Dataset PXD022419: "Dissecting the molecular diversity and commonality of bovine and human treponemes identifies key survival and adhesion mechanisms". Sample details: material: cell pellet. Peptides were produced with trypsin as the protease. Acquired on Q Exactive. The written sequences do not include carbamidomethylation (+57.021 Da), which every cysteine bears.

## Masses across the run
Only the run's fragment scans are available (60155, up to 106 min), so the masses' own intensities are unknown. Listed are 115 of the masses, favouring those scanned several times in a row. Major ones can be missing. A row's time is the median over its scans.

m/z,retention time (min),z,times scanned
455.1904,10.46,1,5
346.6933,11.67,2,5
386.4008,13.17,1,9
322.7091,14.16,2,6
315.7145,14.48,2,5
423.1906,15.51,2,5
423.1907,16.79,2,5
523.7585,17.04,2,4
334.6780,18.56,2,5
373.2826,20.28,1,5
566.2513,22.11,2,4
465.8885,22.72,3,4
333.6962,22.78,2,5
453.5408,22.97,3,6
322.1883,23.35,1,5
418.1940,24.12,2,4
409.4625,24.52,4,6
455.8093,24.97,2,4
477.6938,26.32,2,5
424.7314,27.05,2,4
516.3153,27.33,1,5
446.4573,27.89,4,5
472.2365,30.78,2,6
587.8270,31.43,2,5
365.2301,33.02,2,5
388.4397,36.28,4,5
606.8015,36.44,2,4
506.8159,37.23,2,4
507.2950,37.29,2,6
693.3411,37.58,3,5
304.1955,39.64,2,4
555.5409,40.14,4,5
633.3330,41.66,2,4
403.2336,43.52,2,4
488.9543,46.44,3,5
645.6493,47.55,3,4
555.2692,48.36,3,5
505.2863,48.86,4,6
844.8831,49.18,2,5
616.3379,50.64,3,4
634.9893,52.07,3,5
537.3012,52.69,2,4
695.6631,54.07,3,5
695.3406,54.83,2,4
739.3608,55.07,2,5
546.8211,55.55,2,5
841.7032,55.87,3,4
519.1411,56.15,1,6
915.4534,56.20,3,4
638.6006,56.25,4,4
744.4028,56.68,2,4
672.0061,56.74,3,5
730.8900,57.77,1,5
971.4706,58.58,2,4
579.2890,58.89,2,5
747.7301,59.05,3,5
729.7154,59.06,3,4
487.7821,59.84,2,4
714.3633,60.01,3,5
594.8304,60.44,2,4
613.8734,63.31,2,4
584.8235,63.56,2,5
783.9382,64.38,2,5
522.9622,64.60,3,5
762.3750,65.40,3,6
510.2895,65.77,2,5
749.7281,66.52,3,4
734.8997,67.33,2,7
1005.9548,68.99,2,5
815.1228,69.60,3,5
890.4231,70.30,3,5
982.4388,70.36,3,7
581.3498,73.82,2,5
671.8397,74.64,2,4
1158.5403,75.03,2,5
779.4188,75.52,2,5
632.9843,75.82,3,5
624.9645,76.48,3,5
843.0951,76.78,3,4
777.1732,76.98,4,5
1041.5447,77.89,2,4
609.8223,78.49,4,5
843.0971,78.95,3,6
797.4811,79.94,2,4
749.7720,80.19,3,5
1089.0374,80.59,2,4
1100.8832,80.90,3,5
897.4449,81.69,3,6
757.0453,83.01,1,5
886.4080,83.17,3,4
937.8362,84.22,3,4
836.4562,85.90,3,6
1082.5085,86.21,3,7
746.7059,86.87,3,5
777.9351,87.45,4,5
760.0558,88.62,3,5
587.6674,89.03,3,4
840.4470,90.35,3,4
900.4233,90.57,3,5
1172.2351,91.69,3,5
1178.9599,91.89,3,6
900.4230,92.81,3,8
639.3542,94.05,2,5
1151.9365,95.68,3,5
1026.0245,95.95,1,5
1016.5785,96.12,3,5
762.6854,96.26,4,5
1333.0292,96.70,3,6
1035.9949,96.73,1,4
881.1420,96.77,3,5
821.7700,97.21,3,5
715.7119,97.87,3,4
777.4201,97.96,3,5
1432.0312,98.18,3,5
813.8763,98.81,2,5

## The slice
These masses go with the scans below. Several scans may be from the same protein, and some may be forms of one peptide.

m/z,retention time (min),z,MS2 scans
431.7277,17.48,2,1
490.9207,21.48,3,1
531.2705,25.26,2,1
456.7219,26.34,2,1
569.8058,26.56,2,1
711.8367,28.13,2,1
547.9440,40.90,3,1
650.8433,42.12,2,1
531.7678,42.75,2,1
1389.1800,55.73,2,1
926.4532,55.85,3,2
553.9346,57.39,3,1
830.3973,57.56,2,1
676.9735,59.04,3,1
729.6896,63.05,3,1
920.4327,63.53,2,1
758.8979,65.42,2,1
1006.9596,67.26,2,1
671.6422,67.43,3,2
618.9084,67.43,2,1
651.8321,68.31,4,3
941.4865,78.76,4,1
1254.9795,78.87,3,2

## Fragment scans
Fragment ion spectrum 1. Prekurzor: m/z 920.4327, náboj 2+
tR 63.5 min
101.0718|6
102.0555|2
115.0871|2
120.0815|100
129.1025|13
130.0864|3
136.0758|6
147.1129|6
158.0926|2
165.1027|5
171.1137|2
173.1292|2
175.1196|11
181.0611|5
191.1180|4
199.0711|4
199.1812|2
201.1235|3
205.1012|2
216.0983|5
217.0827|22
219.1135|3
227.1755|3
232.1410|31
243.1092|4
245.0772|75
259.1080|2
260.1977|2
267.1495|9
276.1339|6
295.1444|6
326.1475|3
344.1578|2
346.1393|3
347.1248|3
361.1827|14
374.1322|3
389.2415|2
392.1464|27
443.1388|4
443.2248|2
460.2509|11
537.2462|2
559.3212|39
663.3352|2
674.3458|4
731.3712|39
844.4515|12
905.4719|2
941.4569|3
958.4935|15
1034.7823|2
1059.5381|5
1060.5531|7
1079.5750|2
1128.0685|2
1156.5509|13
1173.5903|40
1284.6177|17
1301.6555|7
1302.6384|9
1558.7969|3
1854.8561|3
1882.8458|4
Suggested sequence: DEFFQNTNIGDVVEGR
Match confidence: secure, 99%
Annotated peaks: 120.0815 immonium F, 245.0772 b2, 1173.5903 y11, 731.3712 y7, 559.3212 y5, 232.1410 y2, 392.1464 b3, 217.0827 a2, 1284.6177 y12-NH3, 958.4935 y9, 361.1827 y3, 1156.5509 y11-NH3, 844.4515 y8, 460.2509 y4, 175.1196 y1, 267.1495 internal-FF-CO, 1301.6555 y12, 295.1444 internal-FF, 276.1339 internal-FQ, 101.0718 immonium Q, 216.0983 internal-NT, 1059.5381 y10, 674.3458 y6, 243.1092 internal-QN, 941.4569 y9-NH3, 374.1322 b3-H2O, 344.1578 y3-NH3, 158.0926 y1-NH3, 537.2462 internal-FFQN, 102.0555 immonium E, 443.2248 y4-NH3, 171.1137 internal-IG

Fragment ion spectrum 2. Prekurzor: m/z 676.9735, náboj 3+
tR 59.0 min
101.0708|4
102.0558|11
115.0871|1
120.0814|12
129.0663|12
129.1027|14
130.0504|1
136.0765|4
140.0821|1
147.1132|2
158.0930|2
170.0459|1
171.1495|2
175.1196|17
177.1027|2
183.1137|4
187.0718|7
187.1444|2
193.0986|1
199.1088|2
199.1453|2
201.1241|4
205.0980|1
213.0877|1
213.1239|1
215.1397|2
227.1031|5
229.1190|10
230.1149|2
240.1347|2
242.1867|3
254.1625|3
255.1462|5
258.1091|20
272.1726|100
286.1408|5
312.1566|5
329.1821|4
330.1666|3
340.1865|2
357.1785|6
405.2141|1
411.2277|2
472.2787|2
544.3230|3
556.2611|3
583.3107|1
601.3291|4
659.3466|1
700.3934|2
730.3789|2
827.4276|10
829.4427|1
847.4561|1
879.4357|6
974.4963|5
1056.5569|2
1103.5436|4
Suggested sequence: SGDEVECM[Oxidation]ILGYDIQAGR
Match confidence: uncertain, 60%
Other possibilities: another sequence or form [uncertain, 40%]
Annotated peaks: 175.1196 y1, 102.0558 immonium E, 879.4357 y8, 974.4963 y9-H2O, 136.0765 immonium Y, 101.0708 immonium Q, 544.3230 y5, 158.0930 y1-NH3, 659.3466 y6
Probable second peptide in the scan: AGEVVETLKEFPELTDPR (3+, m/z 677.36): 129.0663 b2, 258.1091 b3, 272.1726 y2, 357.1785 b4, 601.3291 y5, 827.4276 y7, 1056.5569 b10, 1103.5436 y9

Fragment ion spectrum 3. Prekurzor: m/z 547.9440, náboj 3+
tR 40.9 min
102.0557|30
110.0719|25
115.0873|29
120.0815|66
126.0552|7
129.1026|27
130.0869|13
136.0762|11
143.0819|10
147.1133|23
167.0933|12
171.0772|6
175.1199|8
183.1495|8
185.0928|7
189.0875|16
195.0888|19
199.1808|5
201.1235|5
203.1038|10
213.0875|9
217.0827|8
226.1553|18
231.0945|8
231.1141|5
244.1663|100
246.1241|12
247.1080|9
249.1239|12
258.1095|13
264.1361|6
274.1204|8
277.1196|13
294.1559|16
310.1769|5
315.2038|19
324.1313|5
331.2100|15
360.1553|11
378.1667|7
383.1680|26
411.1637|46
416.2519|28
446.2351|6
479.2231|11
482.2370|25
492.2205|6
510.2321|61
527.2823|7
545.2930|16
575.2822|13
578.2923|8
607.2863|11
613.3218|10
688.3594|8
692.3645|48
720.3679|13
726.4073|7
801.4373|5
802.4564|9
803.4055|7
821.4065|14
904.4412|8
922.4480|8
Suggested sequence: SEGHVPLTEFETAPK
Match confidence: secure, 99%
Annotated peaks: 244.1663 y2, 120.0815 immonium F, 510.2321 b5, 692.3645 y6, 411.1637 b4, 102.0557 immonium E, 416.2519 y4, 129.1026 y1-H2O, 383.1680 a4, 482.2370 a5, 110.0719 immonium H, 147.1133 y1, 195.0888 internal-GH, 315.2038 y3, 226.1553 y2-H2O, 294.1559 internal-GHV, 545.2930 y5, 189.0875 a2, 821.4065 prec++, 277.1196 internal-EF, 720.3679 b7, 130.0869 y1-NH3, 167.0933 internal-GH-CO, 249.1239 internal-EF-CO, 360.1553 internal-TEF-H2O, 607.2863 b6, 217.0827 b2, 922.4480 y8, 904.4412 y8-H2O, 378.1667 internal-TEF, 803.4055 b8-H2O, 527.2823 y5-H2O, 492.2205 b5-H2O, 324.1313 internal-EGH

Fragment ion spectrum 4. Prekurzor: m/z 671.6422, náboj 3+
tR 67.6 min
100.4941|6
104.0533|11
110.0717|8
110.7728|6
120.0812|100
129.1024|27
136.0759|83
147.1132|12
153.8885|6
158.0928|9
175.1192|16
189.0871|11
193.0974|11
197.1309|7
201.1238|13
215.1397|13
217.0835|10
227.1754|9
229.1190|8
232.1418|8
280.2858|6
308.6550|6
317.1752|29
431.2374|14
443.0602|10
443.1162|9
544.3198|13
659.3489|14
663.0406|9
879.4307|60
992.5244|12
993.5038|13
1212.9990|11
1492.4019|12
Suggested sequence: SGDEVECMILGYDIQAGR
Match confidence: probable, 90%
Annotated peaks: 136.0759 immonium Y, 879.4307 y8, 175.1192 y1, 431.2374 y4, 659.3489 y6, 544.3198 y5, 201.1238 internal-EV-CO, 992.5244 y9, 104.0533 immonium M, 227.1754 internal-IL, 158.0928 y1-NH3, 229.1190 internal-EV, 232.1418 y2

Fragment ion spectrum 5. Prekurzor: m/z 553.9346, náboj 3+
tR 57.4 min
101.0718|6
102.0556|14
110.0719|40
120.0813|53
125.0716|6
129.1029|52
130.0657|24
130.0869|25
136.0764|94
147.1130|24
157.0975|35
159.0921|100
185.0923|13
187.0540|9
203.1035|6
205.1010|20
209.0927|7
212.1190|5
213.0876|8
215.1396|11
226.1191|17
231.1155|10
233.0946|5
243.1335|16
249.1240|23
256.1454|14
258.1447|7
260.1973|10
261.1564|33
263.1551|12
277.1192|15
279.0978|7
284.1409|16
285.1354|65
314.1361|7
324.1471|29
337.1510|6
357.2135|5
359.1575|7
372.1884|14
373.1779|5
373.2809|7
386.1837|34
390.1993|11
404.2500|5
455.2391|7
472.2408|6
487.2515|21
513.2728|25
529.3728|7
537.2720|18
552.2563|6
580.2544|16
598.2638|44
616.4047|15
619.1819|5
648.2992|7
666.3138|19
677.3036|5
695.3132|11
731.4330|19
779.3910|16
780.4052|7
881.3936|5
Suggested sequence: HFTPDPWLEFENK
Match confidence: secure, 99%
Annotated peaks: 159.0921 immonium W, 285.1354 b2, 120.0813 immonium F, 129.1029 y1-H2O, 598.2638 b5, 110.0719 immonium H, 386.1837 b3, 261.1564 y2, 130.0869 y1-NH3, 147.1130 y1, 249.1240 internal-FT, 666.3138 y5, 537.2720 y4, 580.2544 b5-H2O, 779.3910 y6, 243.1335 internal-LE, 284.1409 internal-PW, 277.1192 internal-EF, 372.1884 y3-H2O, 256.1454 internal-PW-CO, 102.0556 immonium E, 185.0923 internal-PD-CO, 390.1993 y3, 695.3132 b6, 215.1396 internal-LE-CO, 231.1155 internal-FT-H2O, 213.0876 internal-PD, 648.2992 y5-H2O, 314.1361 internal-TPD, 881.3936 b7, 677.3036 b6-H2O

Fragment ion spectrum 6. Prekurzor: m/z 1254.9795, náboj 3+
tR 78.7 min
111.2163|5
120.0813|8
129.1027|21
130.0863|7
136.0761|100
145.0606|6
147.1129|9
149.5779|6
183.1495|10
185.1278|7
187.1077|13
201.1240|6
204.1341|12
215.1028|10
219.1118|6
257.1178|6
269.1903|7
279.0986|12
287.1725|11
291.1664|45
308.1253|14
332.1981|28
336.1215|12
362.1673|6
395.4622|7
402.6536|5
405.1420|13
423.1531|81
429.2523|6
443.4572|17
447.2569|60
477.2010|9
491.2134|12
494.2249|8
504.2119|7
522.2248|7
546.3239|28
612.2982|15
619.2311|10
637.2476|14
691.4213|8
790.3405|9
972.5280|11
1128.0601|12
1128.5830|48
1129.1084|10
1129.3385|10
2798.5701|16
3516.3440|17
Suggested sequence: SGYDVDLGSGIIAFLPISQADSQKVDNPESLVGVSGK
Match confidence: probable, 90%
Annotated peaks: 136.0761 immonium Y, 423.1531 b4, 447.2569 y5, 291.1664 y3, 546.3239 y6, 332.1981 internal-IAF, 129.1027 y1-H2O, 612.2982 internal-PISQAD, 308.1253 b3, 637.2476 b6, 405.1420 b4-H2O, 187.1077 y2-NH3, 204.1341 y2, 336.1215 internal-GYD, 279.0986 internal-YD, 972.5280 y10, 215.1028 internal-DV, 619.2311 b6-H2O, 147.1129 y1, 120.0813 immonium F, 494.2249 a5, 130.0863 y1-NH3, 185.1278 internal-IA, 504.2119 b5-H2O, 522.2248 b5, 219.1118 internal-AF, 201.1240 internal-IS, 429.2523 internal-AFLP, 145.0606 b2

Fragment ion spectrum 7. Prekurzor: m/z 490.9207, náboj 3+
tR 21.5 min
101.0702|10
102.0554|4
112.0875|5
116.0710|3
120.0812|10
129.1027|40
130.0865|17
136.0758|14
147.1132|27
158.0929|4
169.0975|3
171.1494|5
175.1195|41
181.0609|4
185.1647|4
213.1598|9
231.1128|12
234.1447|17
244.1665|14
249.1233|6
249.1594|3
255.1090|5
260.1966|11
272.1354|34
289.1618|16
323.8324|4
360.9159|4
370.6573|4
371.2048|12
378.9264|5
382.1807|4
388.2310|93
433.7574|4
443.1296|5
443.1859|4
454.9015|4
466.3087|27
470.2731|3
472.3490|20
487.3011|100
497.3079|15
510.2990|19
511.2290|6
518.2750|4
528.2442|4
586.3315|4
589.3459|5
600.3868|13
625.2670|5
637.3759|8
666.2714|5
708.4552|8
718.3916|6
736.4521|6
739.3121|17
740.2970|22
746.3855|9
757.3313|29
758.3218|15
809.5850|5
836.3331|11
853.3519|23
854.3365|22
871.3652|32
Suggested sequence: QNRENDNIVVNR
Match confidence: secure, 99%
Annotated peaks: 487.3011 y4, 388.2310 y3, 175.1195 y1, 272.1354 y2-NH3, 871.3652 b7, 757.3313 b6, 853.3519 b7-H2O, 854.3365 b7-NH3, 740.2970 b6-NH3, 739.3121 b6-H2O, 289.1618 y2, 600.3868 y5, 371.2048 y3-NH3, 101.0702 a1, 213.1598 internal-IV, 511.2290 b4-NH3, 112.0875 immonium R-NH3, 625.2670 b5-NH3, 528.2442 b4, 102.0554 immonium E, 382.1807 b3-NH3, 158.0929 y1-NH3, 185.1647 internal-IV-CO, 370.6573 b6-NH3++, 470.2731 y4-NH3

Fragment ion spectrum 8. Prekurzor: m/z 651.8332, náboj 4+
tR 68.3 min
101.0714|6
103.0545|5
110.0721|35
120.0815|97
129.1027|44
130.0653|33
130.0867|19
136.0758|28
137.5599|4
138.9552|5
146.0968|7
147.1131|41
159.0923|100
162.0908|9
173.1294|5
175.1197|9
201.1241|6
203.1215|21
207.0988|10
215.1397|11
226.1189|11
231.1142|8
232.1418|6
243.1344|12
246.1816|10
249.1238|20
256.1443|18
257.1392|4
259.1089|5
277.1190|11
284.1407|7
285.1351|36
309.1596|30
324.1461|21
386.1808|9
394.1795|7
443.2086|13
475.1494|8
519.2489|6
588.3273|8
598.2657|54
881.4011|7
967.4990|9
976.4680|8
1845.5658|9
Suggested sequence: HFTPDPWLEFENKFQVNDIVK as its M+1 isotope
Match confidence: probable, 90%
Annotated peaks: 159.0923 immonium W, 120.0815 immonium F, 598.2657 b5, 129.1027 y1-H2O, 147.1131 y1, 285.1351 b2, 110.0721 immonium H, 249.1238 internal-FT, 130.0867 y1-NH3, 256.1443 internal-PW-CO, 243.1344 internal-LE, 215.1397 internal-LE-CO, 277.1190 internal-EF, 246.1816 y2, 386.1808 b3, 976.4680 b8-H2O, 588.3273 y5, 231.1142 internal-FT-H2O, 284.1407 internal-PW, 881.4011 b7, 519.2489 internal-LEFE, 101.0714 immonium Q, 259.1089 internal-EF-H2O, 257.1392 a2

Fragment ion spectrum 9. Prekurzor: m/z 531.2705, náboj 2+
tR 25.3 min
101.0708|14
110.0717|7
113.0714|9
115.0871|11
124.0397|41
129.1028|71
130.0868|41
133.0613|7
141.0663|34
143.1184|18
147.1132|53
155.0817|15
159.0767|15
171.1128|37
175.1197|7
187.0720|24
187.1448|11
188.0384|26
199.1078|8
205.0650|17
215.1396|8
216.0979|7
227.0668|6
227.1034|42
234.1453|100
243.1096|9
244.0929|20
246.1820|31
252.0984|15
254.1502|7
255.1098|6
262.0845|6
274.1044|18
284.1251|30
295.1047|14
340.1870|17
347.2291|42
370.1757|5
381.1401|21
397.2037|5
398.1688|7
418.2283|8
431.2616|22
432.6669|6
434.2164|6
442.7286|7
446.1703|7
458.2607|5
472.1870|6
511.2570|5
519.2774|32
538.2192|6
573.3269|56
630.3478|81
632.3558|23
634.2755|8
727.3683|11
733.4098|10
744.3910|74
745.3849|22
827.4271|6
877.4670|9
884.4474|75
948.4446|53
Suggested sequence: IGM[Oxidation]NGPELSK
Match confidence: secure, 99%
Annotated peaks: 234.1453 y2, 630.3478 y6, 884.4474 y9-CH4SO, 744.3910 y7, 129.1028 y1-H2O, 573.3269 y5, 147.1132 y1, 948.4446 y9, 227.1034 internal-PE, 347.2291 y3, 130.0868 y1-NH3, 171.1128 b2, 284.1251 internal-GPE, 143.1184 a2, 205.0650 internal-GM[Oxidation], 340.1870 internal-PEL, 155.0817 internal-GP, 727.3683 y7-NH3, 199.1078 internal-PE-CO, 398.1688 internal-NGPE, 254.1502 b3-CH4SO, 262.0845 internal-M[Oxidation]N, 827.4271 y8-CH4SO, 472.1870 b5-NH3, 458.2607 y4-H2O

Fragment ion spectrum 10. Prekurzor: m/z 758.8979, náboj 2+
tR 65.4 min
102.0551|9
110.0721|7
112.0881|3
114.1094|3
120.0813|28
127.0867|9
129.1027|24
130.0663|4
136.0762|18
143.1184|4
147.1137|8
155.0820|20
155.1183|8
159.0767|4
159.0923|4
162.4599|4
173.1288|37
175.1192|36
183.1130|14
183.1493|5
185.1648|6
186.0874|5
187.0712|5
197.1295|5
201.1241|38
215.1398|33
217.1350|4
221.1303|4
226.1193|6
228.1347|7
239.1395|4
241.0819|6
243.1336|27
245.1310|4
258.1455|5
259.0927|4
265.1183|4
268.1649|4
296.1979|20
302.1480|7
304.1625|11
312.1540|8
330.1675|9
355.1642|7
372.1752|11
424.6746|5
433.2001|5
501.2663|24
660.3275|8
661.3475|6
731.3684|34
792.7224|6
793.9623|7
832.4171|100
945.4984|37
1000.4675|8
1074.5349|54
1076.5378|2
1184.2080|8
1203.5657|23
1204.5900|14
Suggested sequence: LSLEEITANIEER
Match confidence: secure, 99%
Annotated peaks: 832.4171 y7, 1074.5349 y9, 201.1241 b2, 945.4984 y8, 173.1288 a2, 175.1192 y1, 731.3684 y6, 215.1398 internal-IT, 243.1336 internal-LE, 1203.5657 y10, 296.1979 b3-H2O, 183.1130 b2-H2O, 372.1752 internal-LEE, 304.1625 y2, 330.1675 internal-SLE, 102.0551 immonium E, 660.3275 y5, 312.1540 internal-SLE-H2O, 228.1347 internal-NI, 241.0819 internal-EE-H2O, 197.1295 internal-IT-H2O, 186.0874 internal-AN, 433.2001 y3, 259.0927 internal-EE, 112.0881 immonium R-NH3

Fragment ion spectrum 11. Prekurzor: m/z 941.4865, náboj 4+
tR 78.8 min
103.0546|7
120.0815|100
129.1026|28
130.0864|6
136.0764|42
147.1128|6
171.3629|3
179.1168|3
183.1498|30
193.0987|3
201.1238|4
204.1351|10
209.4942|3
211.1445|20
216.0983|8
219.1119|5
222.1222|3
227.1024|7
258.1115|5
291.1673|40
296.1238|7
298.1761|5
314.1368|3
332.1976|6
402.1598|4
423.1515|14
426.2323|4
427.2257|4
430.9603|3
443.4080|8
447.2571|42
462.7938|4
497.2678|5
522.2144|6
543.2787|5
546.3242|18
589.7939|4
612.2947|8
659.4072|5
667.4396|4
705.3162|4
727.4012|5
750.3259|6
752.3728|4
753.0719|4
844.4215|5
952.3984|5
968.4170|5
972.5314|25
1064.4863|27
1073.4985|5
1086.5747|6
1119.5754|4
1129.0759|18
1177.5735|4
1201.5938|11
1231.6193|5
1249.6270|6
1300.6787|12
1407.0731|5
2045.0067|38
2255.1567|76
The same neutral mass as scan 6, at another charge and at about the same time. The peaks in common include that scan's b4, b5, y1, y2, y3, y5, y6 and y10.
Suggested sequence: SGYDVDLGSGIIAFLPISQADSQKVDNPESLVGVSGK
Match confidence: probable, 90%
Annotated peaks: 120.0815 immonium F, 2255.1567 y22, 447.2571 y5, 136.0764 immonium Y, 291.1673 y3, 2045.0067 y20, 183.1498 internal-LP-CO, 129.1026 y1-H2O, 1064.4863 b11, 972.5314 y10, 211.1445 internal-LP, 546.3242 y6, 423.1515 b4, 1300.6787 y13, 1201.5938 y12, 204.1351 y2, 612.2947 internal-PISQAD, 216.0983 internal-SQ, 227.1024 internal-PE, 296.1238 internal-PES-H2O, 522.2144 b5, 1086.5747 y11, 147.1128 y1, 130.0864 y1-NH3, 750.3259 b7, 1249.6270 y24-NH3++, 332.1976 internal-IAF, 497.2678 internal-PISQA, 298.1761 internal-PIS, 659.4072 y7, 219.1119 internal-AF, 1119.5754 y22-NH3++, 1177.5735 b12, 402.1598 internal-SQAD, 426.2323 internal-PISQ, 201.1238 internal-IS, 314.1368 internal-PES

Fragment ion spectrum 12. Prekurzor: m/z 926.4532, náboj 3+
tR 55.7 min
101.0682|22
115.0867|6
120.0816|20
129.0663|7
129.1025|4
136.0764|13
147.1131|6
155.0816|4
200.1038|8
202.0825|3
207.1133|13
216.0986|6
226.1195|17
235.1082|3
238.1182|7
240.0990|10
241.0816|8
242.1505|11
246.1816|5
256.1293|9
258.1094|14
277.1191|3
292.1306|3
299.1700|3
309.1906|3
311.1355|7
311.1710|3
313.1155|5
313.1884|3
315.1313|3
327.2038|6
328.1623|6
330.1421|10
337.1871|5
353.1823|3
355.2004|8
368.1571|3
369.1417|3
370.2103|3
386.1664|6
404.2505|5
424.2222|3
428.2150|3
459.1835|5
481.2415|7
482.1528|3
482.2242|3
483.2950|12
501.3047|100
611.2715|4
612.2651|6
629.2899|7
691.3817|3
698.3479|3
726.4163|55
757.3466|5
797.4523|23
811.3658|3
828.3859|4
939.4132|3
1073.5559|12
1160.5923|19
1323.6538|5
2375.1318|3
Suggested sequence: NSQEGIQAQLQEQYSFEAPQPGTVK
Match confidence: secure, 99%
Annotated peaks: 501.3047 y5, 726.4163 y7, 797.4523 y8, 120.0816 immonium F, 1160.5923 y11, 226.1195 internal-PQ, 258.1094 internal-QE, 136.0764 immonium Y, 207.1133 internal-SF-CO, 483.2950 y5-H2O, 1073.5559 y10, 242.1505 y5-H2O++, 330.1421 b3, 240.0990 internal-QE-H2O, 256.1293 internal-PGT, 200.1038 internal-QA, 355.2004 y7-NH3++, 629.2899 b6, 238.1182 internal-PGT-H2O, 481.2415 internal-PQPGT, 328.1623 internal-QAQ, 386.1664 internal-QEQ, 612.2651 b6-NH3, 216.0986 internal-SQ, 147.1131 y1, 1323.6538 y12, 313.1155 b3-NH3, 246.1816 y2, 459.1835 b4, 757.3466 b7, 404.2505 y4, 828.3859 b8, 155.0816 internal-PG, 129.1025 y1-H2O, 811.3658 b8-NH3, 202.0825 b2, 368.1571 internal-QEQ-H2O, 939.4132 b9-NH3, 277.1191 internal-FE, 370.2103 internal-QLQ, 235.1082 internal-SF, 313.1884 internal-IQA, 299.1700 internal-GIQ, 428.2150 internal-QEGI, 292.1306 internal-QY, 315.1313 internal-QEG

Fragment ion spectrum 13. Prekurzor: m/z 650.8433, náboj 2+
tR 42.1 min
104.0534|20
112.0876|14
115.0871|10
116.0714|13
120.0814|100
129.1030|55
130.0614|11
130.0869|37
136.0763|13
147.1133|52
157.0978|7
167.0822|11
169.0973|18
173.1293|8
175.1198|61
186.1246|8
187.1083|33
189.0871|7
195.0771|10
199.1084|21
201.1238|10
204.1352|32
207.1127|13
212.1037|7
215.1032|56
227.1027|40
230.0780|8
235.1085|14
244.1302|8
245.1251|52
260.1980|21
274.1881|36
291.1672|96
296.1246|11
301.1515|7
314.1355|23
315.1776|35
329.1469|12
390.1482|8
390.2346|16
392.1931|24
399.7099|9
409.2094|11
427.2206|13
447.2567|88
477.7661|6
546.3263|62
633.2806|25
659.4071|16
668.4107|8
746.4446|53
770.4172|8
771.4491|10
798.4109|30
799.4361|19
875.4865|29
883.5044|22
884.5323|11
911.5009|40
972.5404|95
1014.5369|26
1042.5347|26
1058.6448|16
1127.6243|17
Against scan 6, the neutral mass is about 2462.24 Da lighter. The peaks in common include that scan's y1, y2, y3, y5, y6 and y10.
Suggested sequence: VDNPESLVGVSGK
Match confidence: secure, 99%
Annotated peaks: 291.1672 y3, 972.5404 y10, 447.2567 y5, 546.3263 y6, 215.1032 b2, 129.1030 y1-H2O, 746.4446 y8, 147.1133 y1, 227.1027 internal-PE, 130.0869 y1-NH3, 187.1083 a2, 204.1352 y2, 875.4865 y9, 314.1355 internal-PES, 199.1084 internal-PE-CO, 390.2346 y4, 659.4071 y7, 427.2206 internal-PESL, 329.1469 b3, 296.1246 internal-PES-H2O, 201.1238 internal-SL, 173.1293 internal-SL-CO, 230.0780 internal-DN, 244.1302 internal-GVS, 186.1246 y2-H2O, 301.1515 a3, 157.0978 internal-VG, 212.1037 internal-NP, 477.7661 y10-H2O++

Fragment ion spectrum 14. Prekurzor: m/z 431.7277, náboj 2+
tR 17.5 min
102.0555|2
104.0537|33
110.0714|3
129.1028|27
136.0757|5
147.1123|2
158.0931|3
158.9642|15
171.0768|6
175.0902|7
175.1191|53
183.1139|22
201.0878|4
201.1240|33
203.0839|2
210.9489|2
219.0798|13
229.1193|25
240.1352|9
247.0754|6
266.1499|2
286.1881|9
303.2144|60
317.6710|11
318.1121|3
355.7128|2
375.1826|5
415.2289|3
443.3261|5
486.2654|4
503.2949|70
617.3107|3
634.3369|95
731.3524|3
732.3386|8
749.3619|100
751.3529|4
Suggested sequence: LDMAEKR
Match confidence: secure, 99%
Annotated peaks: 749.3619 y6, 634.3369 y5, 503.2949 y4, 303.2144 y2, 175.1191 y1, 201.1240 a2, 104.0537 immonium M, 229.1193 b2, 219.0798 internal-DM-CO, 317.6710 y5++, 286.1881 y2-NH3, 732.3386 y6-NH3, 175.0902 internal-MA-CO, 247.0754 internal-DM, 375.1826 y6++, 486.2654 y4-NH3, 201.0878 internal-AE, 158.0931 y1-NH3, 617.3107 y5-NH3, 731.3524 y6-H2O, 415.2289 y3-NH3, 318.1121 internal-DMA, 203.0839 internal-MA, 102.0555 immonium E

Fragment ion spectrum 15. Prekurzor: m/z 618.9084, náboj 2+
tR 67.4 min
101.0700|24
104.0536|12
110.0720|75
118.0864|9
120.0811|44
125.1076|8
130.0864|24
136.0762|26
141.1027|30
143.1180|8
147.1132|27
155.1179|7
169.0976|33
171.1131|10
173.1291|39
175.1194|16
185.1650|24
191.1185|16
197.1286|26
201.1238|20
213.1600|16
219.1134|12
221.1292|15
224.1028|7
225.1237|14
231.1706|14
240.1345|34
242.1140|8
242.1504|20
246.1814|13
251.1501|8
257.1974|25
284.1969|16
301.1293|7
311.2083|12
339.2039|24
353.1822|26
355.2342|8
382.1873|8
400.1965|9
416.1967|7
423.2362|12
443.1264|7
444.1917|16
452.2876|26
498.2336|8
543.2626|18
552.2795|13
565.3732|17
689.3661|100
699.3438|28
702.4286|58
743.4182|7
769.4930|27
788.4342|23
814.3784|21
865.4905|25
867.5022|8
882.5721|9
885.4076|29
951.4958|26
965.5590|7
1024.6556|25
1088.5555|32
Suggested sequence: IVAALSAIIPIR
Match confidence: probable, 90%
Annotated peaks: 769.4930 y7, 1024.6556 y10, 185.1650 a2, 284.1969 b3, 213.1600 b2, 175.1194 y1, 882.5721 y8, 355.2342 b4
Probable second peptide in the scan: LSPAAVLLHYVPSGMAVK (3+, m/z 618.35): 147.1132 y1, 201.1238 b2, 246.1814 y2, 689.3661 y7, 788.4342 y8, 951.4958 y9, 1088.5555 y10

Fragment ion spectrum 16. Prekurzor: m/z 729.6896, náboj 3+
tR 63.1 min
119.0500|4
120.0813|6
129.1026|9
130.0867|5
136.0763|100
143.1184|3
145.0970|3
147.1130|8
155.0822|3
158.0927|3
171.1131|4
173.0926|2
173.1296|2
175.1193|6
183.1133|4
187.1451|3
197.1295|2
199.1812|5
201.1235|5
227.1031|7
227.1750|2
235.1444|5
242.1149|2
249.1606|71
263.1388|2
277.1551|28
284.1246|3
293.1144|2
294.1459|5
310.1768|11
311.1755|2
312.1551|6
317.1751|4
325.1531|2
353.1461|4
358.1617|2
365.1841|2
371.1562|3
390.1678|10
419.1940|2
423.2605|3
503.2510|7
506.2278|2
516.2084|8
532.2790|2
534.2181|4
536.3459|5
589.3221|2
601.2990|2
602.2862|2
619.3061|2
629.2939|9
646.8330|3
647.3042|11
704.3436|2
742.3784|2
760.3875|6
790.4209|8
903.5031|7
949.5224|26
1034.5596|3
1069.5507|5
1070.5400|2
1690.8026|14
Suggested sequence: [Gln->pyro-Glu]-QVTANPWDDIDTRYPVGTR
Match confidence: probable, 90%
Annotated peaks: 136.0763 immonium Y, 949.5224 y8, 1690.8026 y14, 312.1551 b3, 175.1193 y1, 294.1459 b3-H2O, 183.1133 a2, 646.8330 y11++, 158.0927 y1-NH3, 589.3221 y10++, 365.1841 b4-H2O, 704.3436 y12++
Probable second peptide in the scan: YLLSGPEYLIYK (2+, m/z 729.90): 147.1130 y1, 277.1551 b2, 310.1768 y2, 423.2605 y3, 536.3459 y4, 760.3875 b7, 1069.5507 y9

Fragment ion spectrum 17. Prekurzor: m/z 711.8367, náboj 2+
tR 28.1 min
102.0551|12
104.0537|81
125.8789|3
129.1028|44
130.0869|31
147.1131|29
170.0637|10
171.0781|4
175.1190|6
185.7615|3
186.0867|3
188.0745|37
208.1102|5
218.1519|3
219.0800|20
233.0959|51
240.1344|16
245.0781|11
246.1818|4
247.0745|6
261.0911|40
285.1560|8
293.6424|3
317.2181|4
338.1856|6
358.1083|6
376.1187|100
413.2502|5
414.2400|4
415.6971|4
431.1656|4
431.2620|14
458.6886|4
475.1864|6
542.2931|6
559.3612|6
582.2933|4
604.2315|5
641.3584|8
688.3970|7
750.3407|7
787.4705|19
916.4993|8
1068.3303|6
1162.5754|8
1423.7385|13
Suggested sequence: MEDMEVEKNAVK
Match confidence: secure, 99%
Annotated peaks: 376.1187 b3, 104.0537 immonium M, 233.0959 a2, 129.1028 y1-H2O, 261.0911 b2, 130.0869 y1-NH3, 147.1131 y1, 219.0800 internal-DM-CO, 787.4705 y7, 431.2620 y4, 102.0551 immonium E, 245.0781 internal-ED, 285.1560 internal-NAV, 1162.5754 y10, 688.3970 y6, 559.3612 y5, 247.0745 internal-DM, 475.1864 internal-DMEV, 358.1083 b3-H2O, 413.2502 y4-H2O, 414.2400 y4-NH3, 317.2181 y3, 246.1818 y2, 186.0867 internal-NA

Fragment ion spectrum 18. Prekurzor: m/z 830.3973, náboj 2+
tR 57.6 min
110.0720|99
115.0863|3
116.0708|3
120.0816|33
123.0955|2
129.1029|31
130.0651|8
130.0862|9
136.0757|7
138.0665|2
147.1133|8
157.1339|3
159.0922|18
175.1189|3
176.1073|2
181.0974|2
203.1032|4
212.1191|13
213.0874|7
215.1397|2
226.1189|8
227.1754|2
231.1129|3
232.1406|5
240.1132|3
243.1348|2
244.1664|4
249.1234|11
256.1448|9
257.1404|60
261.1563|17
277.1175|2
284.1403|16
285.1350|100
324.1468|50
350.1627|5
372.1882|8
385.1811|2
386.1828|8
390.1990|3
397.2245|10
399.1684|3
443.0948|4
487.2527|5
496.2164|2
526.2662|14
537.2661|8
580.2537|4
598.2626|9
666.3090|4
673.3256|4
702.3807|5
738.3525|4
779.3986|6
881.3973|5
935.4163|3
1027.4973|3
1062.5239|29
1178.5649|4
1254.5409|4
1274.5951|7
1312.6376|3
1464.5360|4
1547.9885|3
Same neutral mass as scan 5, at another charge and at about the same time. Shared peaks include that scan's b5, b7, y1, y2, y3, y4, y5 and y6.
Suggested sequence: HFTPDPWLEFENK
Match confidence: secure, 99%
Annotated peaks: 285.1350 b2, 110.0720 immonium H, 257.1404 a2, 120.0816 immonium F, 129.1029 y1-H2O, 1062.5239 y8, 159.0922 immonium W, 261.1563 y2, 284.1403 internal-PW, 526.2662 internal-PWLE, 249.1234 internal-FT, 397.2245 internal-PWL, 130.0862 y1-NH3, 256.1448 internal-PW-CO, 598.2626 b5, 537.2661 y4, 147.1133 y1, 372.1882 y3-H2O, 386.1828 b3, 1274.5951 y10, 213.0874 internal-PD, 779.3986 y6, 881.3973 b7, 666.3090 y5, 580.2537 b5-H2O, 231.1129 internal-FT-H2O, 399.1684 internal-DPW, 390.1990 y3, 277.1175 internal-EF, 496.2164 internal-PDPW, 215.1397 internal-LE-CO, 243.1348 internal-LE

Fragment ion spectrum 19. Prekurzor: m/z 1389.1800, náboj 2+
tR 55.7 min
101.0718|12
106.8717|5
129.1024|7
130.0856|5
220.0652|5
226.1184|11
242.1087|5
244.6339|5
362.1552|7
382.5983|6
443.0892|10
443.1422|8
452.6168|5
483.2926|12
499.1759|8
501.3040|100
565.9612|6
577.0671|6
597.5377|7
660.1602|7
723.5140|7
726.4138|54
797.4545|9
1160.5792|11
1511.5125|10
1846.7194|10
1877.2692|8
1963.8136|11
The same neutral mass as scan 12, at another charge and at about the same time. Recurring here: scan 12's y5, y7, y8 and y11.
Suggested sequence: NSQEGIQAQLQEQYSFEAPQPGTVK
Match confidence: uncertain, 60%
Other possibilities: another sequence or form [uncertain, 40%]
Annotated peaks: 501.3040 y5, 726.4138 y7, 101.0718 immonium Q, 483.2926 y5-H2O, 226.1184 internal-PQ, 1160.5792 y11, 797.4545 y8, 499.1759 b5-NH3, 129.1024 y1-H2O, 130.0856 y1-NH3

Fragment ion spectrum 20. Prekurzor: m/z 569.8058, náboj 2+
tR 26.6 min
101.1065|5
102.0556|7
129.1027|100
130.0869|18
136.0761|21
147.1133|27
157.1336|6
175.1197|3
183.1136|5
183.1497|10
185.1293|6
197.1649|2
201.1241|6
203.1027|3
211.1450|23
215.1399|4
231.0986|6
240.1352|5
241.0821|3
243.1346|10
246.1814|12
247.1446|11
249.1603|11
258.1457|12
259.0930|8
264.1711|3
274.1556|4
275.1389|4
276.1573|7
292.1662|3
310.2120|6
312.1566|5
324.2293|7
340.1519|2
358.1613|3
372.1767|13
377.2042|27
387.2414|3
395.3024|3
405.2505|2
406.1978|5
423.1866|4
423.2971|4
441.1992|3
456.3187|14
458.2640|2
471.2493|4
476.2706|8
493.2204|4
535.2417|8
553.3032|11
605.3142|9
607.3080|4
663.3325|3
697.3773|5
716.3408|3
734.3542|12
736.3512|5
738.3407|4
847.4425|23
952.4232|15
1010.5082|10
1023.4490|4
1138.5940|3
Suggested sequence: KYLEEVTEK
Match confidence: secure, 99%
Annotated peaks: 129.1027 y1-H2O, 377.2042 y3, 147.1133 y1, 847.4425 y7, 136.0761 immonium Y, 130.0869 y1-NH3, 372.1767 internal-LEE, 734.3542 y6, 258.1457 y2-H2O, 1010.5082 y8, 605.3142 y5, 476.2706 y4, 535.2417 internal-YLEE, 102.0556 immonium E, 276.1573 y2, 101.1065 a1, 406.1978 internal-YLE, 471.2493 internal-LEEV, 274.1556 b2-H2O, 275.1389 b2-NH3, 358.1613 internal-EEV, 716.3408 y6-H2O, 292.1662 b2, 387.2414 b3-H2O, 264.1711 a2, 1138.5940 prec, 663.3325 b5, 405.2505 b3, 458.2640 y4-H2O, 340.1519 internal-EEV-H2O

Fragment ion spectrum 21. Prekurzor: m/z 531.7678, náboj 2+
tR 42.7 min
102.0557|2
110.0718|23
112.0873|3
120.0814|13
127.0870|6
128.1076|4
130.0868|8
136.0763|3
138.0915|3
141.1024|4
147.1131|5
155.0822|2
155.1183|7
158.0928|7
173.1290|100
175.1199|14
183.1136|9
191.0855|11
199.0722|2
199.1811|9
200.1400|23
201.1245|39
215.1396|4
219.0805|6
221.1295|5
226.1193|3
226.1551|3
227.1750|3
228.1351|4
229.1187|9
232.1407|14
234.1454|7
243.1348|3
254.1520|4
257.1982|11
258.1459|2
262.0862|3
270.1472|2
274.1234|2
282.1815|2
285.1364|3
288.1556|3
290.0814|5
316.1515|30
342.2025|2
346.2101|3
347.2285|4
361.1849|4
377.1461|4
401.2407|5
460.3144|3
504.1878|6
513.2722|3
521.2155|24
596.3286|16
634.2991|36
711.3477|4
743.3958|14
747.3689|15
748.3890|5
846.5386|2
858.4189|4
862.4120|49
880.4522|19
Suggested sequence: SLDIICEGR
Match confidence: secure, 99%
Annotated peaks: 173.1290 a2, 862.4120 y7, 201.1245 b2, 634.2991 y5, 316.1515 b3, 521.2155 y4, 232.1407 y2, 175.1199 y1, 229.1187 internal-LD, 183.1136 b2-H2O, 199.1811 internal-II-CO, 158.0928 y1-NH3, 504.1878 y4-NH3, 290.0814 internal-CE, 361.1849 y3, 288.1556 a3, 227.1750 internal-II, 262.0862 internal-CE-CO, 112.0873 immonium R-NH3, 102.0557 immonium E, 274.1234 internal-IC, 342.2025 internal-LDI

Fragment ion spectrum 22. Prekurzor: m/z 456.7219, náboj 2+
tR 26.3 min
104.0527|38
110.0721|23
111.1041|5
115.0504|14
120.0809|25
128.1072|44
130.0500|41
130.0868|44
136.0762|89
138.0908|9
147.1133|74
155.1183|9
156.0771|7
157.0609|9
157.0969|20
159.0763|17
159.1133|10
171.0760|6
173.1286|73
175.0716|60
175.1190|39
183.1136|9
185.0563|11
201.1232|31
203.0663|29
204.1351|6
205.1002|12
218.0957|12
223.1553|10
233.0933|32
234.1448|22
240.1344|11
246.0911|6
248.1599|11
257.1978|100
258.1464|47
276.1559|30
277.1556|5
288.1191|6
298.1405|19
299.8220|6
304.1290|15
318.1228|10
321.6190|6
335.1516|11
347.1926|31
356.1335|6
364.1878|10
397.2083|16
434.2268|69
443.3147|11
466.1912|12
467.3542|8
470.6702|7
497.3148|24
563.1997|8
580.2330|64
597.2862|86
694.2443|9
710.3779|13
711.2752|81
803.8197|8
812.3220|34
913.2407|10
Suggested sequence: DSLYSAEK
Match confidence: secure, 99%
Annotated peaks: 136.0762 immonium Y, 597.2862 y5, 147.1133 y1, 434.2268 y4, 175.0716 a2, 258.1464 y2-H2O, 130.0868 y1-NH3, 347.1926 y3, 276.1559 y2, 203.0663 b2, 298.1405 b3-H2O, 710.3779 y6, 185.0563 b2-H2O, 364.1878 internal-SLY, 288.1191 internal-SAE

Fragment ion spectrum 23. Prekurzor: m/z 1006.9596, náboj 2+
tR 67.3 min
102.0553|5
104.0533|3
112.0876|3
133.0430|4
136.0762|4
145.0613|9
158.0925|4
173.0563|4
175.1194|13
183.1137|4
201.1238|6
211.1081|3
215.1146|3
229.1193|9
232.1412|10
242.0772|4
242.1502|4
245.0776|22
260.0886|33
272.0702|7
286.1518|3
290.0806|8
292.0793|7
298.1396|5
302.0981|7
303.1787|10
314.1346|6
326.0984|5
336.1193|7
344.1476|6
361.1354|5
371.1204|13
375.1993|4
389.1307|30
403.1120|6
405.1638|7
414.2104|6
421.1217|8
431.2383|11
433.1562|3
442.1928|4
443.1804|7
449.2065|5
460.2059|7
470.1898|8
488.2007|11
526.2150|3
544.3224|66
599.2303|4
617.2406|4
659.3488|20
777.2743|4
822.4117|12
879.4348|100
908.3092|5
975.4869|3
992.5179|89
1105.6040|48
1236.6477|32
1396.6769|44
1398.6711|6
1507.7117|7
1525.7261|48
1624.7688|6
Same neutral mass as scan 4, in a different charge state and at about the same time. The peaks in common include scan 4's y1, y2, y4, y5, y6, y8 and y9.
Suggested sequence: SGDEVECMILGYDIQAGR
Match confidence: secure, 99%
Annotated peaks: 879.4348 y8, 992.5179 y9, 544.3224 y5, 1105.6040 y10, 1525.7261 y13, 1396.6769 y12, 260.0886 b3, 1236.6477 y11, 389.1307 b4, 245.0776 internal-DE, 659.3488 y6, 175.1194 y1, 371.1204 b4-H2O, 822.4117 y7, 488.2007 b5, 431.2383 y4, 232.1412 y2, 303.1787 y3, 229.1193 internal-EV, 145.0613 b2, 290.0806 internal-EC, 470.1898 b5-H2O, 421.1217 internal-ECM, 1507.7117 y13-H2O, 302.0981 internal-GDE, 336.1193 internal-GYD, 292.0793 internal-CM, 272.0702 internal-EC-H2O, 460.2059 a5, 405.1638 internal-CMI, 414.2104 y4-NH3, 403.1120 internal-ECM-H2O, 201.1238 internal-EV-CO, 344.1476 internal-DEV, 449.2065 internal-LGYD, 361.1354 a4, 102.0553 immonium E, 908.3092 b8, 158.0925 y1-NH3, 617.2406 b6, 242.0772 b3-H2O, 777.2743 b7, 136.0762 immonium Y, 173.0563 internal-GD, 242.1502 internal-IQ, 599.2303 b6-H2O, 133.0430 immonium C(cam), 112.0876 immonium R-NH3, 211.1081 internal-EV-H2O, 104.0533 immonium M, 215.1146 y2-NH3, 975.4869 y9-NH3, 286.1518 y3-NH3

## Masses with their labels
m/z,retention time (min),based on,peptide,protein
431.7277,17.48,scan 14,LDMAEKR,rpsA
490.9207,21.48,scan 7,QNRENDNIVVNR,rpsA
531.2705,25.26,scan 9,IGM[Oxidation]NGPELSK,rpsA
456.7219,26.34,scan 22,DSLYSAEK,rpsA
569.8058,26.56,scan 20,KYLEEVTEK,rpsA
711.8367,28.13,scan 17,MEDMEVEKNAVK,rpsA
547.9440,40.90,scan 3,SEGHVPLTEFETAPK,rpsA
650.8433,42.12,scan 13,VDNPESLVGVSGK,rpsA
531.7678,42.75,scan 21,SLDIICEGR,rpsA
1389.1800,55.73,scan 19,NSQEGIQAQLQEQYSFEAPQPGTVK (uncertain),"rpsA, if the peptide is right"
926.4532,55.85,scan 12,NSQEGIQAQLQEQYSFEAPQPGTVK,rpsA
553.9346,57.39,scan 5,HFTPDPWLEFENK,rpsA
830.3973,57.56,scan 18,HFTPDPWLEFENK,rpsA
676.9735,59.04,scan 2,SGDEVECM[Oxidation]ILGYDIQAGR (uncertain),"rpsA, if the peptide is right"
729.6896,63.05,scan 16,[Gln->pyro-Glu]-QVTANPWDDIDTRYPVGTR,rpsA
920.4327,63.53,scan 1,DEFFQNTNIGDVVEGR,rpsA
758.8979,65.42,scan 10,LSLEEITANIEER,rpsA
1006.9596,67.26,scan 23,SGDEVECMILGYDIQAGR,rpsA
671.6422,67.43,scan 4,SGDEVECMILGYDIQAGR,rpsA
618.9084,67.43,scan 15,IVAALSAIIPIR,rpsA
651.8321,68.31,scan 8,HFTPDPWLEFENKFQVNDIVK as its M+1 isotope,rpsA
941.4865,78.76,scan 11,SGYDVDLGSGIIAFLPISQADSQKVDNPESLVGVSGK,rpsA
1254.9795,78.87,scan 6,SGYDVDLGSGIIAFLPISQADSQKVDNPESLVGVSGK,rpsA

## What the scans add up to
- Scans 1, 3, 4, 5, 6, 7, 8, 9, 10, 11, 12, 13, 14, 15, 16, 17, 18, 20, 21, 22 and 23: 18 peptides of Cytidylate kinase (rpsA, A0A0B7GP67, Treponema phagedenis). These scans cover residues 104-115, 128-136, 171-183, 229-265, 285-299, 311-320, 330-337, 354-390, 401-412, 414-422, 425-440, 490-496, 503-523, 566-583 and 590-608 of its 803 residues. Scans 2 and 19 may belong here too.